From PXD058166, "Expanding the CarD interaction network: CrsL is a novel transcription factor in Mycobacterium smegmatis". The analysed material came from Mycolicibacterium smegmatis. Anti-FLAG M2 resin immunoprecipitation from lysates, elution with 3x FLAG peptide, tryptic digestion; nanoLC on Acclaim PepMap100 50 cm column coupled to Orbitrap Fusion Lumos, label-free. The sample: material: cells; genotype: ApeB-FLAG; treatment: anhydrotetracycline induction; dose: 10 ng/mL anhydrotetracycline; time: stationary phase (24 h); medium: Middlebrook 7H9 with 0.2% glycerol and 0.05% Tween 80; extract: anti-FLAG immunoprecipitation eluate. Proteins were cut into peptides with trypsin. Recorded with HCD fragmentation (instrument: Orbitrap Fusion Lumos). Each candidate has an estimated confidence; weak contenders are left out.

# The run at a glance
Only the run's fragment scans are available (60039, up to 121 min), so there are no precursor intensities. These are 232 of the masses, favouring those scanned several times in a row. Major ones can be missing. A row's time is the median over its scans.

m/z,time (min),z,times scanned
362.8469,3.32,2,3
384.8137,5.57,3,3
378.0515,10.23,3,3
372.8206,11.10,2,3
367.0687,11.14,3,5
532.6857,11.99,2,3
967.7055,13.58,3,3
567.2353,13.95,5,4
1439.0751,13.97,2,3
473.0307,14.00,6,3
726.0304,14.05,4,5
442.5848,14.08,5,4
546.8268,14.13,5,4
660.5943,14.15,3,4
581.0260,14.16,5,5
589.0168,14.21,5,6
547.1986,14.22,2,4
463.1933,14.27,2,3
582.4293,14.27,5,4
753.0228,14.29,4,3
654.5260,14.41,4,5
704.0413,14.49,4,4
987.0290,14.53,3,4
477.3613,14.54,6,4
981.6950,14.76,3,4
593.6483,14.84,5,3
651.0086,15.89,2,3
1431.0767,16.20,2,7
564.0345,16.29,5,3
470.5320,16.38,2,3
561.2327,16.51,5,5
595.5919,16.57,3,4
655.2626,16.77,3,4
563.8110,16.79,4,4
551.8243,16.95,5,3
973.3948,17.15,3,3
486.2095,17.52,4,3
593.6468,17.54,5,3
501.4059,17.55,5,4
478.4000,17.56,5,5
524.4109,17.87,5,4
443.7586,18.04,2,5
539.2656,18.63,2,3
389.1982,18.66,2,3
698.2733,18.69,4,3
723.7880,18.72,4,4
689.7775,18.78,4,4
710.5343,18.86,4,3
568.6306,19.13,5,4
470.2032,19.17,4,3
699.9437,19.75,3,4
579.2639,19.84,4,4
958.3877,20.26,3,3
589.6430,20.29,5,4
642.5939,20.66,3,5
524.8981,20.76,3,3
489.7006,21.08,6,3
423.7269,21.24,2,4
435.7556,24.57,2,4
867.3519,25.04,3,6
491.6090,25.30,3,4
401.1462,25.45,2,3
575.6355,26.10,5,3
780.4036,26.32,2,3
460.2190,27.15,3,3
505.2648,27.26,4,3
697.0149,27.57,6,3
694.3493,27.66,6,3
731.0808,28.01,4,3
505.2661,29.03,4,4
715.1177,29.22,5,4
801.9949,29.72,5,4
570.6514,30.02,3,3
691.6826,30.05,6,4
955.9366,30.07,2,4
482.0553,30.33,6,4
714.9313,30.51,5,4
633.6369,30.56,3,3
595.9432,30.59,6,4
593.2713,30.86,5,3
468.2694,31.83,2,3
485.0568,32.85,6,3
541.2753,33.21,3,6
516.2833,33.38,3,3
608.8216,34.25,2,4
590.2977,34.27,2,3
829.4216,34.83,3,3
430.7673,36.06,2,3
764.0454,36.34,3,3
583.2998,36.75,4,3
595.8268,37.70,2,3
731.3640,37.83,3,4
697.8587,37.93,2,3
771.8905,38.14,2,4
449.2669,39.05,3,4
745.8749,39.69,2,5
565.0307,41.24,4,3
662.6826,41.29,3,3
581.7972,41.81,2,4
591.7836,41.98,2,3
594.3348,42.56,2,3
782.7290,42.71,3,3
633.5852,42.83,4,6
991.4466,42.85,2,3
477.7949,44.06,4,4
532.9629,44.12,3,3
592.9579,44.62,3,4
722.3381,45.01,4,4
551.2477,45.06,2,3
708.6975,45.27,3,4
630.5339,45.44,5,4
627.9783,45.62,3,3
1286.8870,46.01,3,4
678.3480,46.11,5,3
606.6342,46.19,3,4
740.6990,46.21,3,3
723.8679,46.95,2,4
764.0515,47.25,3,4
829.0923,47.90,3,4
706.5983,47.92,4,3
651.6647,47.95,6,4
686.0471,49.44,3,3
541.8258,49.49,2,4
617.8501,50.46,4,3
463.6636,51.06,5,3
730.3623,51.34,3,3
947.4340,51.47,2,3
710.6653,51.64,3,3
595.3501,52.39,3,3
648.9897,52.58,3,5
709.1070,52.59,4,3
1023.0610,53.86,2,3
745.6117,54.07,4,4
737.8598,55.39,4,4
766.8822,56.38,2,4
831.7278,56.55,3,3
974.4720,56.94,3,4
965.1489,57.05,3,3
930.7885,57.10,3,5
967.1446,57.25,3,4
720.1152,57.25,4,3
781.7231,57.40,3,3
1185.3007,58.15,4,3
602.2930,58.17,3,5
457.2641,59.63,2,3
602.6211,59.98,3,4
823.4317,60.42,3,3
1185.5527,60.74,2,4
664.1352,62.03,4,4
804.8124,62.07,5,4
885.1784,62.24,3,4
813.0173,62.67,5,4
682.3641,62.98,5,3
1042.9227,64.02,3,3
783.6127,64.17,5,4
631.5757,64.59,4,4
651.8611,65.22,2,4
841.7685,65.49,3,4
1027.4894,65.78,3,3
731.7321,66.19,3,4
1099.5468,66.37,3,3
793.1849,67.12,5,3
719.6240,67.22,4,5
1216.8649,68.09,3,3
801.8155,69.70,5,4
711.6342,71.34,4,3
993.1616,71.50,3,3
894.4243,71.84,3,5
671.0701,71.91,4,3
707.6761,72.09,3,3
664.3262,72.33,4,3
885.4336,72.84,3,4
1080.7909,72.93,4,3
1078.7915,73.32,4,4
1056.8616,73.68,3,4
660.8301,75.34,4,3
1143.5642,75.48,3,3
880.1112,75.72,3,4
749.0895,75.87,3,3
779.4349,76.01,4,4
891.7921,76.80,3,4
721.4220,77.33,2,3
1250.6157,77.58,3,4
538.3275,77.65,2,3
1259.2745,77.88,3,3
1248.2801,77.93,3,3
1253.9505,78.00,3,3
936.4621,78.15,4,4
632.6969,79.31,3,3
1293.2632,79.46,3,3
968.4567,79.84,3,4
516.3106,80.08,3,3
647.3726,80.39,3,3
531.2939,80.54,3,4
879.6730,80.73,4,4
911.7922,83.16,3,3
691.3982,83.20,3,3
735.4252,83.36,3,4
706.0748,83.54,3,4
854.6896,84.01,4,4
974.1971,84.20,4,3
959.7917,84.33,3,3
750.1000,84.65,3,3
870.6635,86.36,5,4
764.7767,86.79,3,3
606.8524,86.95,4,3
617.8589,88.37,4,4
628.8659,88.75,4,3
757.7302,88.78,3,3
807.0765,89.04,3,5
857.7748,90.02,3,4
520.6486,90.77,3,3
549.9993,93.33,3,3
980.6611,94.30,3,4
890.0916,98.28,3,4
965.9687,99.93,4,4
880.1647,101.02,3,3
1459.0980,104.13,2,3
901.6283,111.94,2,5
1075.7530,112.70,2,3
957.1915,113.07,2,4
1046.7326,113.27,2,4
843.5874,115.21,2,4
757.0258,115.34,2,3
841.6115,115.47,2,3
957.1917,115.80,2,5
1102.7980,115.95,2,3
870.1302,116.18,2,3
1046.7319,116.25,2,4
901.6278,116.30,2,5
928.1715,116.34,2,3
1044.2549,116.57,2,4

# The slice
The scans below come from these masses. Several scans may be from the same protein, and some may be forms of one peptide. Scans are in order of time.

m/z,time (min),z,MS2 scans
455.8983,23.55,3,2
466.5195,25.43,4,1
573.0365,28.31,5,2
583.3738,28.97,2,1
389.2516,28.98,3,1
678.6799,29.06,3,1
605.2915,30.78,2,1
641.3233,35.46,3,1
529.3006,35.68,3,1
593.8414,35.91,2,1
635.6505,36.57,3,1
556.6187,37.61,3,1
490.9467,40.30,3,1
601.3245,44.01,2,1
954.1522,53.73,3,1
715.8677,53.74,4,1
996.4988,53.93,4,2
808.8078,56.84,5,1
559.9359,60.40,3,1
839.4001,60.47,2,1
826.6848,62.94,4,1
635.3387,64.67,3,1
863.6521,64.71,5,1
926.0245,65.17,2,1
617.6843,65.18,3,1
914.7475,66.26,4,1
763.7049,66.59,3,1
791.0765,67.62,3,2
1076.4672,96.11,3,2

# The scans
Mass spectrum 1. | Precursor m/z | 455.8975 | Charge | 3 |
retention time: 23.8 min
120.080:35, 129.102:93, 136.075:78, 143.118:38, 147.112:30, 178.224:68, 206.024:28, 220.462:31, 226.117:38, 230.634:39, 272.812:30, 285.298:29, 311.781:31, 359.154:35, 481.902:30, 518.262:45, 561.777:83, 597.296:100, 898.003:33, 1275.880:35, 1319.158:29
Peak annotations: Imm-F (120.080); b3-H2O (226.117); y3 2+ (230.634); y8 2+ (518.262); y9 2+ (561.777); y10 2+ (597.296)
Best match: ATASIAEFDERR
Confidence: 0.90
Also possible: n/a

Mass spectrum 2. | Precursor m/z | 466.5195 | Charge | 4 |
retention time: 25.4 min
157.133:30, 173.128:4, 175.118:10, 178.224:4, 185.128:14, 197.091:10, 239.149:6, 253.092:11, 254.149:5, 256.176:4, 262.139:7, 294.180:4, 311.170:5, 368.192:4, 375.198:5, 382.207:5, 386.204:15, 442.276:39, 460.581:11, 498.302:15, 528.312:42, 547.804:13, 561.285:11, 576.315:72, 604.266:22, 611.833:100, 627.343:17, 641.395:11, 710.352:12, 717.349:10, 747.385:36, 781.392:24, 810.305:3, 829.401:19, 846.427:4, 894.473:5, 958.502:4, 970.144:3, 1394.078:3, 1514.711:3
Peak annotations: internal-IA-CO (157.133); y1 (175.118); internal-IA (185.128); b3-H2O (239.149); b4-NH3 (311.170); y4 (442.276); b6 (528.312); y10 2+ (547.804); y11 2+ (576.315); y12 2+ (611.833); b7 (641.395)
Best match: AKGATVIAGGNIRPDIGPR
Confidence: 0.90
Also possible: n/a

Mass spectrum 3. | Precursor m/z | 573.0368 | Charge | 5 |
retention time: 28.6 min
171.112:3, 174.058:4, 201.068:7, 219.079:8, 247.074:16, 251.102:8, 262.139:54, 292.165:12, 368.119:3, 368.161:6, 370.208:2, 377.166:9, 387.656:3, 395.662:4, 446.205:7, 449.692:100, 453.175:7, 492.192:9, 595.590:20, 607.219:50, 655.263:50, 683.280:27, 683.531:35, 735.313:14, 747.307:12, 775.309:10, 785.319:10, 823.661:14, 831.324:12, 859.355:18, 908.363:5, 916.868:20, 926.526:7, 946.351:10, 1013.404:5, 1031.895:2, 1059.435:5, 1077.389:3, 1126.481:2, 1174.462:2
Peak annotations: -
Best match: unknown

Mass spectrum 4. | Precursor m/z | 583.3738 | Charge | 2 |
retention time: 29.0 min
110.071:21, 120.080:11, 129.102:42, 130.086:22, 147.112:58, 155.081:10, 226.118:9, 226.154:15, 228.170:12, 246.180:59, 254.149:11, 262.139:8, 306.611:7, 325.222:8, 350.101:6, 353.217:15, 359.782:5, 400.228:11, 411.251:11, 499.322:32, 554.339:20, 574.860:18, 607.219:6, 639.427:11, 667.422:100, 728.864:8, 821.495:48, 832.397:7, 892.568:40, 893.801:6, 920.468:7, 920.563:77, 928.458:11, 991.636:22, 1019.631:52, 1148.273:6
Peak annotations: y1-H2O (129.102); y1-NH3 (130.086); y1 (147.112); internal-PG (155.081); y2-H2O (228.170); y2 (246.180); internal-PGV (254.149); internal-PGVV (353.217); b8 2+ (411.251); y5 (499.322); b5 (554.339); p-NH3 2+ (574.860); a6 (639.427); b6 (667.422); b8 (821.495); a9 (892.568); b9 (920.563); a10 (991.636); b10 (1019.631)
Best match: RVQGLLPGVVK
Confidence: 0.99
Also possible: n/a

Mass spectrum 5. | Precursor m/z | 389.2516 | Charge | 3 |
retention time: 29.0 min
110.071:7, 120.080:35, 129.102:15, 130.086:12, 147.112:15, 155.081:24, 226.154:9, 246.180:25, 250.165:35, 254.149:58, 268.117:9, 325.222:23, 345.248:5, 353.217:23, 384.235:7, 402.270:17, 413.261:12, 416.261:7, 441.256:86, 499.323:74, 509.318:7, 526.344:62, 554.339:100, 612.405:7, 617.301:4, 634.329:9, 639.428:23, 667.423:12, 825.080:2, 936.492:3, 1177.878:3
The same neutral mass as scan 4, at another charge and at about the same time. The peaks in common include scan 4's b5, b6, y1, y2 and y5.
Peak annotations: b2-NH3 2+ (120.080); y1-H2O (129.102); y1-NH3 (130.086); y1 (147.112); internal-PG (155.081); y2 (246.180); y5 2+ (250.165); internal-PGV (254.149); y3 (345.248); internal-PGVV (353.217); b3 (384.235); y4 (402.270); a4 (413.261); b4 (441.256); y5 (499.323); a5 (526.344); b5 (554.339); y6 (612.405); a6 (639.428); b6 (667.423)
Best match: RVQGLLPGVVK
Confidence: 0.99
Also possible: n/a

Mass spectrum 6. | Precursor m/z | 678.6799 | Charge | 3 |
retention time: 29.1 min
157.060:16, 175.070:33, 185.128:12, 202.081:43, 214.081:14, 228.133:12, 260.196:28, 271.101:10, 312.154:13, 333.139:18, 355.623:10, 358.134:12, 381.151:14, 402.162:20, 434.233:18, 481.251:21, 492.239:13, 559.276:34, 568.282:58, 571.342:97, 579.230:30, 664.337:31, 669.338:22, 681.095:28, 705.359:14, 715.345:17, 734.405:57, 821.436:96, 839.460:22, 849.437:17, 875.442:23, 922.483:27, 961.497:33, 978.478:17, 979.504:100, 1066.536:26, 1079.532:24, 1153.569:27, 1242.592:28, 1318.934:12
Peak annotations: b4 (381.151); y4 (434.233); b7 (664.337); y8 (849.437); y9 (978.478); y10 (1079.532); y11 (1242.592)
Best match: HGADGILKYTESQTVATSR
Confidence: 0.90
Also possible: n/a

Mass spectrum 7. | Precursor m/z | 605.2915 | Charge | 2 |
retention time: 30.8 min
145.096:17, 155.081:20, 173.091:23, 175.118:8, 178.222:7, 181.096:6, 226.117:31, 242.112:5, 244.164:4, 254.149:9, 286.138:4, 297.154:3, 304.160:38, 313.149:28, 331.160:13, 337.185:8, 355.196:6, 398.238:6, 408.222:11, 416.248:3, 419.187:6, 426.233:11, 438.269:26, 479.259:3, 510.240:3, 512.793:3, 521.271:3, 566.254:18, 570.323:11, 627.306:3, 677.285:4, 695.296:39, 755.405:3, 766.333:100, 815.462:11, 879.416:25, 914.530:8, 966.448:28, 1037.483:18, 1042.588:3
Peak annotations: a2 (145.096); b2-H2O (155.081); b2 (173.091); y1 (175.118); b3-H2O (226.117); y2 (304.160); b4-H2O (313.149); b4 (331.160); y3 (419.187); b5-H2O (426.233); y9-H2O 2+ (510.240); y4 (566.254); y5-H2O (677.285); y5 (695.296); y6 (766.333); y7 (879.416); y8 (966.448); y9 (1037.483)
Best match: ATASIAEFDER
Confidence: 0.99
Also possible: n/a
Likely co-fragmented peptide: APQVYTIPPPK (2+), giving y2 (244.164); b3 (297.154); y4 (438.269); y7 (815.462); y8 (914.530); y9 (1042.588)

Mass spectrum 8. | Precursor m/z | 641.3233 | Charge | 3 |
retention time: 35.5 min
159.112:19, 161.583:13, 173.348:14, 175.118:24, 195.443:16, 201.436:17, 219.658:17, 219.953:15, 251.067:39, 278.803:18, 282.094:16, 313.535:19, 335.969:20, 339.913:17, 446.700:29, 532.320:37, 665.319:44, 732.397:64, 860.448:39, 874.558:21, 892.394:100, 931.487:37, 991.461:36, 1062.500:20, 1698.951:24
Peak annotations: y1 (175.118); b7 2+ (446.700); y5 (532.320); y7 (732.397); y8 (860.448); b7 (892.394); y9 (931.487); b8 (991.461); b9 (1062.500)
Best match: NRDFLMDVAQAETGKAR
Confidence: 0.90
Also possible: n/a

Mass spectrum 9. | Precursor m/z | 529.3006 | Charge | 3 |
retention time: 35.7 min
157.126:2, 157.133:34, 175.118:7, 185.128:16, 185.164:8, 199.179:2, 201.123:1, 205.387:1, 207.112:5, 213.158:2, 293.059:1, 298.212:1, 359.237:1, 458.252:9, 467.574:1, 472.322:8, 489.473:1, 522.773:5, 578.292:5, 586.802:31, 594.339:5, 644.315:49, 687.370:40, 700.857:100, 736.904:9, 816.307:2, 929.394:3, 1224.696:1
Peak annotations: y1 (175.118); a2 (185.164); b2 (213.158); y10 2+ (594.339); y12 2+ (687.370); y13 2+ (736.904)
Best match: IVGEVTAERLETLR
Confidence: 0.90
Also possible: n/a

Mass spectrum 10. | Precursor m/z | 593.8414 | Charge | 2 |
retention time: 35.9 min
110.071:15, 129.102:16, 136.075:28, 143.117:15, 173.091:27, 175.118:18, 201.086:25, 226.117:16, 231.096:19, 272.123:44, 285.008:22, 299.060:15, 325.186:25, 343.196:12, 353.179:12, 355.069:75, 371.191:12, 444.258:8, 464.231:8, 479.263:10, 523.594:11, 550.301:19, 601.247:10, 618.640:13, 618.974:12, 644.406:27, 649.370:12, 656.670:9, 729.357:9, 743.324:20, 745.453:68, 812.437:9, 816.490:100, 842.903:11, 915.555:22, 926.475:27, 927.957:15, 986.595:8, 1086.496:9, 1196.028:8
Peak annotations: a2 (173.091); y1 (175.118); b2 (201.086); b3 (272.123); a4 (343.196); b4-H2O (353.179); b4 (371.191); y6 (644.406); y7 (745.453); y8 (816.490); y9 (915.555); y10 (986.595)
Best match: EAAVATTALALR
Confidence: 0.99
Also possible: n/a

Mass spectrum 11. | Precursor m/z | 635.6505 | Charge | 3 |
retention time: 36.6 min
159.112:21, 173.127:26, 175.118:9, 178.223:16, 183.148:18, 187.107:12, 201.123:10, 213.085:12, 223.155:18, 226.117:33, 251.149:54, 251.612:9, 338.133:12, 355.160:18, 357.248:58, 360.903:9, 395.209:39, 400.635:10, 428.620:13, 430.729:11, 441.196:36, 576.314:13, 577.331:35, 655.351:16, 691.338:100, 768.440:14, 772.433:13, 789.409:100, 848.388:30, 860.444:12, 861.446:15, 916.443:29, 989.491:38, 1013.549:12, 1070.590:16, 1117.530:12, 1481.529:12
Peak annotations: internal-DP (213.085); a2 (223.155); internal-PQ (226.117); b2 (251.149); internal-PQE (355.160); y3 (357.248); y7 2+ (395.209); y8 2+ (430.729); internal-PLDD (441.196); b5 (576.314); y5 (577.331); b6 (691.338); y7 (789.409); y8 (860.444); b8 (916.443); y9 (989.491)
Best match: HLPLDDPQEAPDGYPIK
Confidence: 0.99
Also possible: n/a

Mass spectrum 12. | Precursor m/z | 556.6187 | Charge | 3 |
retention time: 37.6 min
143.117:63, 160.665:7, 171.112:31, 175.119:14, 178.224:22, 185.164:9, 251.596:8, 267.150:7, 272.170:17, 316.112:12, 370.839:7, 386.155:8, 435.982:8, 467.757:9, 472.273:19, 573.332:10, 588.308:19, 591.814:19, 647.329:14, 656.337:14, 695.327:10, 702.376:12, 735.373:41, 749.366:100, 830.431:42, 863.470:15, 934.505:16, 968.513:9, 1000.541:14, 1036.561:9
Peak annotations: a2 (143.117); b2 (171.112); y1 (175.119); internal-ADE (316.112); y8 2+ (467.757); y5 (588.308); y10 2+ (591.814); y11-H2O 2+ (647.329); y11 2+ (656.337); y6 (735.373); y13 2+ (749.366); y7 (863.470); y8 (934.505)
Best match: AVADEFTAKFGEQVR
Confidence: 0.99
Also possible: n/a
Likely co-fragmented peptide: IGIGAEIAVDR (2+), giving y5 (573.332); y6 (702.376); y8 (830.431); y10 (1000.541)

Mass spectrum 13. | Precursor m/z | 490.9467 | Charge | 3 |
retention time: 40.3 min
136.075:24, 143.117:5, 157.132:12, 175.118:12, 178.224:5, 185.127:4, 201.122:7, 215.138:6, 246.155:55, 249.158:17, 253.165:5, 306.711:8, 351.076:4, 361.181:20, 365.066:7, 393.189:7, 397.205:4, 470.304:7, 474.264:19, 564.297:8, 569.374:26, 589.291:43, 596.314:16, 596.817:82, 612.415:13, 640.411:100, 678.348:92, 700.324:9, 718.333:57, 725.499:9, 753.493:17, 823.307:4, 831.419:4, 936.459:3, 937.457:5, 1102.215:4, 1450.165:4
Peak annotations: internal-AI-CO (157.132); y1 (175.118); internal-AI (185.127); internal-SL (201.122); y2 (246.155); b2-NH3 (253.165); y3 (361.181); b4 (470.304); y4 (474.264); b5 (569.374); y5 (589.291); a6 (612.415); b6 (640.411); y6-H2O (700.324); y6 (718.333); a7 (725.499); b7 (753.493); y7 (831.419)
Best match: LRSLVAIEDLDAR
Confidence: 0.99
Also possible: n/a

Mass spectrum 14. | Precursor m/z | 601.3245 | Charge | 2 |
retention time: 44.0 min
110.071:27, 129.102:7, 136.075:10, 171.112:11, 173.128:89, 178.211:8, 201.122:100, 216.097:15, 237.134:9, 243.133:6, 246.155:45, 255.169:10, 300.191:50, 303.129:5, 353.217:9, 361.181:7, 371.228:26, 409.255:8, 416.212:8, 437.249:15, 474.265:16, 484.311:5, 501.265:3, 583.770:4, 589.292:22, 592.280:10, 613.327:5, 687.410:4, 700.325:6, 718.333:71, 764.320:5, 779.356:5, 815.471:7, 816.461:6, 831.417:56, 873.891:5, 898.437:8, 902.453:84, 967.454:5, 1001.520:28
Compared with scan 13, this peptide measures about 269.18 Da lighter. The peaks in common include scan 13's y2, y3, y4, y5, y6 and y7. Moved by the same mass: scan 13's b4 to 201.122 (b2 here), b5 to 300.191 (b3 here), b6 to 371.228 (b4 here), b7 to 484.311 (b5 here).
Peak annotations: internal-VA (171.112); a2 (173.128); b2 (201.122); internal-IE (243.133); y2 (246.155); b3 (300.191); b4-H2O (353.217); y3 (361.181); b4 (371.228); y7 2+ (416.212); y4 (474.265); b5 (484.311); y9 2+ (501.265); y5 (589.292); y6-H2O (700.325); y6 (718.333); y7 (831.417); y8 (902.453); y9 (1001.520)
Best match: SLVAIEDLDAR
Confidence: 0.99
Also possible: n/a

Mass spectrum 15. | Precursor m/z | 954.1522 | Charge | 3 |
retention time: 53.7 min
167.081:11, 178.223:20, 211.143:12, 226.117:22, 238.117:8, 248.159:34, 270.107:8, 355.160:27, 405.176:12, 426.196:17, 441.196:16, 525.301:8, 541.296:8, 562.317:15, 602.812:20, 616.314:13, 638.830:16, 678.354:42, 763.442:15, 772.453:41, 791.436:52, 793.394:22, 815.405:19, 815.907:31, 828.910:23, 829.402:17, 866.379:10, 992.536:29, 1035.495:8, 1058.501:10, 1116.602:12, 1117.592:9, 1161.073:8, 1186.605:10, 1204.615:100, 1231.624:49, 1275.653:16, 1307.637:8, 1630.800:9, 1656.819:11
Peak annotations: b2-H2O (167.081); internal-LP (211.143); internal-PQ (226.117); b3-H2O (238.117); y2 (248.159); internal-PDG (270.107); internal-PQE (355.160); internal-PQEA (426.196); internal-PLDD (441.196); internal-PIKAD (525.301); b6 (541.296); y5 (562.317); y11 2+ (602.812); b12 2+ (616.314); b7 (678.354); a8 (763.442); y7 (772.453); b8 (791.436); b15 2+ (793.394); y15 2+ (815.405); y15 2+ iso1 (815.907); b16 2+ (828.910); y9 (992.536); y19 2+ (1035.495); b11 (1116.602); y11-H2O (1186.605); y11 (1204.615); b12 (1231.624); y12 (1275.653); b16 (1656.819)
Best match: PSATALHLPLDDPQEAPDGYPIKADTK
Confidence: 0.90
Also possible: n/a

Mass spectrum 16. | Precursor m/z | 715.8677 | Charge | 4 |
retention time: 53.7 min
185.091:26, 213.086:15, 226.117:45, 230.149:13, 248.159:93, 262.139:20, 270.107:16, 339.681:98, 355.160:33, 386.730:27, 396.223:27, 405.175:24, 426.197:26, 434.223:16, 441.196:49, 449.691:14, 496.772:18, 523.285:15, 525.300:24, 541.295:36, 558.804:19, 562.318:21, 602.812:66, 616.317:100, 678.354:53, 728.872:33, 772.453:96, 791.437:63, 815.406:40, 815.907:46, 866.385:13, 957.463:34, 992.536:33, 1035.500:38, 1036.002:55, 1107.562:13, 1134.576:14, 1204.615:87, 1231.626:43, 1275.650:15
The same neutral mass as scan 15, at another charge and at about the same time. Recurring here: that scan's y5, y7, y9, y11, y11 2+, y12, y15 2+ and y19 2+.
Peak annotations: b2 (185.091); internal-DP (213.086); internal-PQ (226.117); y2-H2O (230.149); y2 (248.159); internal-PDG (270.107); b7 2+ (339.681); internal-PQE (355.160); y7 2+ (386.730); b8 2+ (396.223); internal-PQEA (426.197); y4 (434.223); internal-PLDD (441.196); y9 2+ (496.772); b6-H2O (523.285); internal-PIKAD (525.300); b6 (541.295); b11 2+ (558.804); y5 (562.318); y11 2+ (602.812); b12 2+ (616.317); b7 (678.354); b14 2+ (728.872); y7 (772.453); b8 (791.437); y15 2+ (815.406); y15 2+ iso1 (815.907); y9 (992.536); y19 2+ (1035.500); y19 2+ iso1 (1036.002); y10 (1107.562); y11 (1204.615); b12 (1231.626); y12 (1275.650)
Best match: PSATALHLPLDDPQEAPDGYPIKADTK
Confidence: 0.99
Also possible: n/a

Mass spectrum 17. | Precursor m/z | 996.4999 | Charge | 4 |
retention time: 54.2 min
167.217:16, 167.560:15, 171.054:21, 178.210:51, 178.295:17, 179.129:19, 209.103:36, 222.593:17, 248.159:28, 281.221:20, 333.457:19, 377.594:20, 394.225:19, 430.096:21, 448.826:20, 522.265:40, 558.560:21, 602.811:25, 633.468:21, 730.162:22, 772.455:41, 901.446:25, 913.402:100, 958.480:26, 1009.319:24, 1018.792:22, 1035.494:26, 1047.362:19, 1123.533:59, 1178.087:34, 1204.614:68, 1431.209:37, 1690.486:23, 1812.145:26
Relative to scan 16, the neutral mass is about 1122.53 Da heavier. The peaks in common include that scan's y2, y7, y11, y11 2+ and y19 2+.
Peak annotations: b2 (209.103); y2 (248.159); b5 (522.265); y11 2+ (602.811); y7 (772.455); b8 (913.402); y19 2+ (1035.494); b10 (1123.533); y11 (1204.614)
Best match: HAAIEFDEPIPSATALHLPLDDPQEAPDGYPIKADTK
Confidence: 0.60
Also possible: n/a

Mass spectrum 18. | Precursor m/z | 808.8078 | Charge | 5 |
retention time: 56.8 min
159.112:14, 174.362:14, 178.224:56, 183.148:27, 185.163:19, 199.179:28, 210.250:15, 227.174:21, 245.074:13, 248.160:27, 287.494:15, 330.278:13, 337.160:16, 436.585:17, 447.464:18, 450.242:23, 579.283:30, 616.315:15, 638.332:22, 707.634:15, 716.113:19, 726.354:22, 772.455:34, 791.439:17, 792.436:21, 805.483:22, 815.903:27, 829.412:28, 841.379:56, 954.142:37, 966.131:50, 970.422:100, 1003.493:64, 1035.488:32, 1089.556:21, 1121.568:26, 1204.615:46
Peak annotations: internal-DE (245.074); y2 (248.160); b3 (337.160); b4 (450.242); b5 (579.283); y12 2+ (638.332); b6 (726.354); y7 (772.455); b7 (841.379); y27 3+ (954.142); b8 (970.422); y19 2+ (1035.488); y10-H2O (1089.556); y11 (1204.615)
Best match: (cam)-HAAIEFDEPIPSATALHLPLDDPQEAPDGYPIKADTK
Confidence: 0.30
Also possible: H(cam)AAIEFDEPIPSATALHLPLDDPQEAPDGYPIKADTK, probability 0.10
Positional isomers that this scan does not fully resolve.

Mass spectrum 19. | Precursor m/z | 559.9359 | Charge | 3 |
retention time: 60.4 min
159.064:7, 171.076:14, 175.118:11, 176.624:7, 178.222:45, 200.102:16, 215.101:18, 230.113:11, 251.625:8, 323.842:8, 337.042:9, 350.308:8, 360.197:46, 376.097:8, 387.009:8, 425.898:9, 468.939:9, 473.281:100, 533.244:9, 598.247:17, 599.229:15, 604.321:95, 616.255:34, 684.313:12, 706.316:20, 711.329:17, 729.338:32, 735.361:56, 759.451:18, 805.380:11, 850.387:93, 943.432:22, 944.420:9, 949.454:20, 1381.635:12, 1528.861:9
Peak annotations: y1 (175.118); internal-AQ (200.102); internal-VD (215.101); b3 (230.113); y3 (360.197); y4 (473.281); b6-H2O (598.247); b6-NH3 (599.229); y5 (604.321); b6 (616.255); b7-H2O (711.329); b7 (729.338); y6 (735.361); y7 (850.387); b9 (943.432); y8 (949.454)
Best match: SAAQEEIVDMMLNAR
Confidence: 0.99
Also possible: n/a

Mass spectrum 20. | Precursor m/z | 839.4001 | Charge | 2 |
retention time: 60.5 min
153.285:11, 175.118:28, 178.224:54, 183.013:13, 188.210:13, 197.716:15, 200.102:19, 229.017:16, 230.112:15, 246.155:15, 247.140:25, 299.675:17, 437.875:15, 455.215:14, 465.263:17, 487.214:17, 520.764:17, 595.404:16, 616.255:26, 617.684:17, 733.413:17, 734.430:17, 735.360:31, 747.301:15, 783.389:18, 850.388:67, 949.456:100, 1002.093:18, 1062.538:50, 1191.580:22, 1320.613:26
The same neutral mass as scan 19, in a different charge state and at about the same time. Shared peaks include that scan's b3, b6, y1, y6, y7 and y8.
Peak annotations: y1 (175.118); internal-AQ (200.102); b3 (230.112); y2 (246.155); b5 (487.214); b6 (616.255); y6 (735.360); y7 (850.388); y8 (949.456); y9 (1062.538); y10 (1191.580); y11 (1320.613)
Best match: SAAQEEIVDMMLNAR
Confidence: 0.99
Also possible: n/a

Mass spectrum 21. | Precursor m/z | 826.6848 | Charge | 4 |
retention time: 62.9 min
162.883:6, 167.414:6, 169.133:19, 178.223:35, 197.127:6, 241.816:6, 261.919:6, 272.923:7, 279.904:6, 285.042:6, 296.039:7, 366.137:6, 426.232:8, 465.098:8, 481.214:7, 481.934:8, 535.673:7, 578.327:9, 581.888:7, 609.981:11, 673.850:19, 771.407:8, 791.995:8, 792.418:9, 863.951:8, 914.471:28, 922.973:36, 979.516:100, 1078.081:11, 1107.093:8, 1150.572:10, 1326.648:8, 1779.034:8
Peak annotations: internal-PV-CO (169.133); internal-PV (197.127); internal-PVGTA (426.232); y6 (578.327); y14 2+ (673.850); b21 3+ (771.407); y8 (792.418); b15-NH3 2+ (863.951); b16-NH3 2+ (914.471); b16 2+ (922.973); b17 2+ (979.516); y12 (1150.572)
Best match: QSRPIEEVFTGRELTTIPVGTAEDVAAAFAK
Confidence: 0.60
Also possible: n/a

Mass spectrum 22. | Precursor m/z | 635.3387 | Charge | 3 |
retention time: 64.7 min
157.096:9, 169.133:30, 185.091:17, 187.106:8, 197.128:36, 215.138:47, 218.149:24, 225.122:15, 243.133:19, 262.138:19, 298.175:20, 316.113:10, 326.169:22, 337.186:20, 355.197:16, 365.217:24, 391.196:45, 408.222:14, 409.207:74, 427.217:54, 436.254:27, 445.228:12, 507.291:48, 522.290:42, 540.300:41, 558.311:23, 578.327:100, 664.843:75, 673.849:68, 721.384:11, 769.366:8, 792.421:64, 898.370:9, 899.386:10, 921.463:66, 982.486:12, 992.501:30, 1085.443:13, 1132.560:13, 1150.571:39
Peak annotations: internal-VG (157.096); internal-PV-CO (169.133); internal-PV (197.128); a2 (215.138); y2 (218.149); b2-H2O (225.122); b2 (243.133); internal-AED (316.113); b3-H2O (326.169); internal-PVGT (355.197); y3 (365.217); b4-H2O (427.217); y4 (436.254); b4 (445.228); y5 (507.291); b5-H2O (540.300); b5 (558.311); y6 (578.327); y14-H2O 2+ (664.843); y14 2+ (673.849); y15-H2O 2+ (721.384); y8 (792.421); y9 (921.463); y10 (992.501); y12-H2O (1132.560); y12 (1150.571)
Best match: ELTTIPVGTAEDVAAAFAK
Confidence: 0.99
Also possible: n/a

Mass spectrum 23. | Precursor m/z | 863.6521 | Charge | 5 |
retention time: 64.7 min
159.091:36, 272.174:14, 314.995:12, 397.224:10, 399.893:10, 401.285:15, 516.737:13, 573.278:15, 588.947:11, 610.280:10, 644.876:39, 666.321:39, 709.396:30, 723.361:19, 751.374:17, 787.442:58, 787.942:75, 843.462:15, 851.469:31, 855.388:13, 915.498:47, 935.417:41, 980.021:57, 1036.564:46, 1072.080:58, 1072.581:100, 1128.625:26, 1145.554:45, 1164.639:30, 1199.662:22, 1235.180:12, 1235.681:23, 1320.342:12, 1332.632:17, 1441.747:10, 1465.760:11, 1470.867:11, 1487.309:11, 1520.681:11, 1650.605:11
Peak annotations: Imm-W (159.091); internal-PIW (397.224); y3 (401.285); b9 2+ (516.737); b10 2+ (573.278); y11 2+ (644.876); b11 2+ (666.321); y12 2+ (709.396); b13 2+ (751.374); y14 2+ (787.442); y14 2+ iso1 (787.942); y15 2+ (851.469); y16 2+ (915.498); b8 (935.417); y17 2+ (980.021); y18 2+ (1036.564); y19 2+ (1072.080); y19 2+ iso1 (1072.581); y20 2+ (1128.625); b10 (1145.554); y22 2+ (1199.662); y23 2+ (1235.180); y23 2+ iso1 (1235.681)
Best match: ESNGDRYLPIWIGQSEAAAIALEQQGVEPARPLTHDLIR
Confidence: 0.90
Also possible: n/a

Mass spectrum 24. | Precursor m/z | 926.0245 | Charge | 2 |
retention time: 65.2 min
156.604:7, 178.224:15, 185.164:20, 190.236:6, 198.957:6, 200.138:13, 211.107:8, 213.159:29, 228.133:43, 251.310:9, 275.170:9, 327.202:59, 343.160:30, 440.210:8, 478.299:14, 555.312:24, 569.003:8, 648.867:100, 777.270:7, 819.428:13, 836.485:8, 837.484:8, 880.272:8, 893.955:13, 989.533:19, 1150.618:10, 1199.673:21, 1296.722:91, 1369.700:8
Peak annotations: a2 (185.164); internal-LN-CO (200.138); b2 (213.159); internal-LN (228.133); y2 (275.170); b3 (327.202); internal-NLD (343.160); internal-NLDP (440.210); internal-PPLGI (478.299); b5 (555.312); y12 2+ (648.867); y7 (819.428); y9 (989.533); y11 (1199.673); y12 (1296.722)
Best match: VLNLDPPLGISGTLWQK
Confidence: 0.90
Also possible: n/a

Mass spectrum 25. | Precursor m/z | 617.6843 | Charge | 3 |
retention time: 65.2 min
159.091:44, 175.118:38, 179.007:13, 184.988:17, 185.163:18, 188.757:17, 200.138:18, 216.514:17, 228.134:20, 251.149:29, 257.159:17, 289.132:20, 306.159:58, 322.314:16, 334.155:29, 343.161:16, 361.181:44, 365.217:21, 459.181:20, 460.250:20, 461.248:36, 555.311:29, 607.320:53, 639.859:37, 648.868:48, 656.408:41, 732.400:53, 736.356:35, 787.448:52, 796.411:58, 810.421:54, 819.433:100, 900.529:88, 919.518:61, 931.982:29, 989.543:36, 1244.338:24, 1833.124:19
The same neutral mass as scan 24, at another charge and at about the same time. Recurring here: scan 24's b5, y7, y9 and y12 2+.
Peak annotations: Imm-W (159.091); a2 (185.163); y2-H2O (257.159); internal-NLD (343.161); internal-PPLG (365.217); y3 (461.248); b5 (555.311); y12-H2O 2+ (639.859); y12 2+ (648.868); y6 (732.400); y7 (819.433); b9 (919.518); y9 (989.543)
Best match: VLNLDPPLGISGTLWQK
Confidence: 0.90
Also possible: n/a
Likely co-fragmented peptide: HLNGVWGLGERPGVFIEFVADR (4+), giving y1 (175.118); b2 (251.149); y3 (361.181); y4 (460.250); y5 (607.320); y6 (736.356)

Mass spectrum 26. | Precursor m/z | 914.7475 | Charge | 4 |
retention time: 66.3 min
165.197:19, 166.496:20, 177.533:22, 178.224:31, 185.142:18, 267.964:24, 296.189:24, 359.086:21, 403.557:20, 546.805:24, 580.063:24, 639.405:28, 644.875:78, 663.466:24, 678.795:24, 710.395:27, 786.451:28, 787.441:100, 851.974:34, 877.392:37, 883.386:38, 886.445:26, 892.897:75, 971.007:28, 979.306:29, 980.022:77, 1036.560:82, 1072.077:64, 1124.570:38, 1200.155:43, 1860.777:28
Relative to scan 23, the neutral mass is about 658.26 Da lighter. The peaks in common include that scan's y11 2+, y14 2+, y17 2+, y18 2+ and y19 2+.
Peak annotations: y11 2+ (644.875); b6 (786.451); y14 2+ (787.441); y17-H2O 2+ (971.007); y17 2+ (980.022); y18 2+ (1036.560); y19 2+ (1072.077)
Best match: YLPIWIGQSEAAAIALEQQGVEPARPLTHDLIR
Confidence: 0.60
Also possible: n/a

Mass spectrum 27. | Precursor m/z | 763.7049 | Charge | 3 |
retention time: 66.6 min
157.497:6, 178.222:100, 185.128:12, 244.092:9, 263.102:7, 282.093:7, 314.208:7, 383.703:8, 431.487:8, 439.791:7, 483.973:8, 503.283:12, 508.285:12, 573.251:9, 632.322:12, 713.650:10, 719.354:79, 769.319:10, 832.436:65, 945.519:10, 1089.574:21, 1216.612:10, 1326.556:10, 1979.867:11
Peak annotations: b2 (185.128); internal-DQ (244.092); internal-DF (263.102); internal-SLI (314.208); y4 (503.283); y5 (632.322); y6 (719.354); y7 (832.436); y8 (945.519); y10 (1089.574); b13-H2O (1326.556)
Best match: LAATYDFTADMGSLISEDQIK
Confidence: 0.90
Also possible: n/a

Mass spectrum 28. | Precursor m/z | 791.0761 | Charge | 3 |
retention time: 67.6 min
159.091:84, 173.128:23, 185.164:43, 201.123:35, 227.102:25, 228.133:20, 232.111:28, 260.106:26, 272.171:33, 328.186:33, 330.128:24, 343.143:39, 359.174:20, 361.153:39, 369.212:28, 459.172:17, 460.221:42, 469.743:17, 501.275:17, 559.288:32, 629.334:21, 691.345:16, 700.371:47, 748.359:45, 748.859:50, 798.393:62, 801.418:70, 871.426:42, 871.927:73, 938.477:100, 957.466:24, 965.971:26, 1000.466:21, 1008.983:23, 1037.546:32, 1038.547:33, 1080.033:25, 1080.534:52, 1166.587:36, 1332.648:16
Peak annotations: a2 (185.164); b3 (328.186); y9-NH3 2+ (559.288); y5-NH3 (629.334); y16-NH3 2+ (957.466); y16 2+ (965.971); y18 2+ (1080.033); y18 2+ iso1 (1080.534); b10 (1166.587)
Best match: IVDLQEGTFYADLIFDRDIK
Confidence: 0.60
Also possible: n/a
Likely co-fragmented peptide: VTC(cam)VVVDISKDDPEVQFSWFVDDVEVHTAQTQPR (5+), giving b2 (201.123); y2 (272.171); b3 (361.153); b4 (460.221); y4 (501.275); y6 (700.371); y7 (801.418); y8 (938.477); y9 (1037.546)

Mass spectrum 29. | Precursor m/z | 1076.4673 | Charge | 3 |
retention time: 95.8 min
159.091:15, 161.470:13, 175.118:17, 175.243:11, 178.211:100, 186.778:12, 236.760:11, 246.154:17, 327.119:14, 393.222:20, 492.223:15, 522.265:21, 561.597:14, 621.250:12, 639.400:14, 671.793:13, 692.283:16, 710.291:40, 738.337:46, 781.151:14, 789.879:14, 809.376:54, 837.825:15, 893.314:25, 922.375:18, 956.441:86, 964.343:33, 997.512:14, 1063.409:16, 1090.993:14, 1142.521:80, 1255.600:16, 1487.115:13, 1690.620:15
Peak annotations: Imm-W (159.091); y1 (175.118); y2 (246.154); y3 (393.222); internal-WFAS (492.223); y4 (522.265); b5-H2O (621.250); b6-H2O (692.283); b6 (710.291); y6 (738.337); y7 (809.376); b8 (922.375); y8 (956.441); y9 (1142.521); y10 (1255.600)
Best match: TGMYWAPDSADYEDAVAEIWFASEEFAR
Confidence: 0.90
Also possible: n/a

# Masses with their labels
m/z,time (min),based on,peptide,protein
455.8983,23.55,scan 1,ATASIAEFDERR,DUF4229 domain-containing protein (I7G2T6)
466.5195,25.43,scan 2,AKGATVIAGGNIRPDIGPR,gabD2
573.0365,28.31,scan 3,unassigned,-
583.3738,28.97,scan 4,RVQGLLPGVVK,gabD2
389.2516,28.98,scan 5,RVQGLLPGVVK,gabD2
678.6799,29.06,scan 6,HGADGILKYTESQTVATSR,gabD2
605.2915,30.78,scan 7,ATASIAEFDER,DUF4229 domain-containing protein (I7G2T6)
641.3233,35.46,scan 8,NRDFLMDVAQAETGKAR,gabD2
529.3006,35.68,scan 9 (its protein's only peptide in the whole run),IVGEVTAERLETLR,guaA (rests on one peptide)
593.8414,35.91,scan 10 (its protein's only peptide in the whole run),EAAVATTALALR,irpA (rests on one peptide)
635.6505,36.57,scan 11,HLPLDDPQEAPDGYPIK,LGFP repeat protein (A0QVY4)
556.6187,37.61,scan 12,AVADEFTAKFGEQVR,gabD2
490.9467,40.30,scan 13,LRSLVAIEDLDAR,gabD2
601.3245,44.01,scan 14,SLVAIEDLDAR,gabD2
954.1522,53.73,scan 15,PSATALHLPLDDPQEAPDGYPIKADTK,LGFP repeat protein (A0QVY4)
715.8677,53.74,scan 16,PSATALHLPLDDPQEAPDGYPIKADTK,LGFP repeat protein (A0QVY4)
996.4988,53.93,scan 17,HAAIEFDEPIPSATALHLPLDDPQEAPDGYPIKADTK (uncertain),"LGFP repeat protein (A0QVY4), if the peptide is right"
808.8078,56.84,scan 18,(cam)-HAAIEFDEPIPSATALHLPLDDPQEAPDGYPIKADTK (only a guess),"LGFP repeat protein (A0QVY4), if the peptide is right"
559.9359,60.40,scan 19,SAAQEEIVDMMLNAR,gabD2
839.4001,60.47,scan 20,SAAQEEIVDMMLNAR,gabD2
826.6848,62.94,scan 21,QSRPIEEVFTGRELTTIPVGTAEDVAAAFAK (uncertain),"gabD2, if the peptide is right"
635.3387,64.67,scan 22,ELTTIPVGTAEDVAAAFAK,gabD2
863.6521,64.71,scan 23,ESNGDRYLPIWIGQSEAAAIALEQQGVEPARPLTHDLIR,BFN domain-containing protein (A0QYG0)
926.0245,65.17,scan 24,VLNLDPPLGISGTLWQK,gabD2
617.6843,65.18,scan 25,VLNLDPPLGISGTLWQK,gabD2
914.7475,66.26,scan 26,YLPIWIGQSEAAAIALEQQGVEPARPLTHDLIR (uncertain),"BFN domain-containing protein (A0QYG0), if the peptide is right"
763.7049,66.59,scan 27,LAATYDFTADMGSLISEDQIK,gabD2
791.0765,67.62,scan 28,IVDLQEGTFYADLIFDRDIK (uncertain),"BFN domain-containing protein (A0QYG0), if the peptide is right"
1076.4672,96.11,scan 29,TGMYWAPDSADYEDAVAEIWFASEEFAR,LGFP repeat protein (A0QVY4)

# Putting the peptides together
- Scans 1 and 7: 2 peptides of DUF4229 domain-containing protein (MSMEI_0951, I7G2T6). These scans cover residues 96-107 of its 124 residues.
- Scans 2, 4, 5, 6, 8, 12, 13, 14, 19, 20, 22, 24, 25 and 27: 11 peptides of Putative succinate-semialdehyde dehydrogenase [NADP(+)] (gabD2, A0R4Q0). These scans cover residues 12-24, 37-55, 85-116, 130-140, 299-313, 317-337, 348-366 and 467-502 of its 517 residues. Scan 21 may belong here too.
- Scans 11, 15, 16 and 29: 3 peptides of LGFP repeat protein (MSMEG_2739, A0QVY4). These scans cover residues 749-803 of its 811 residues. Scans 17 and 18 may belong here too.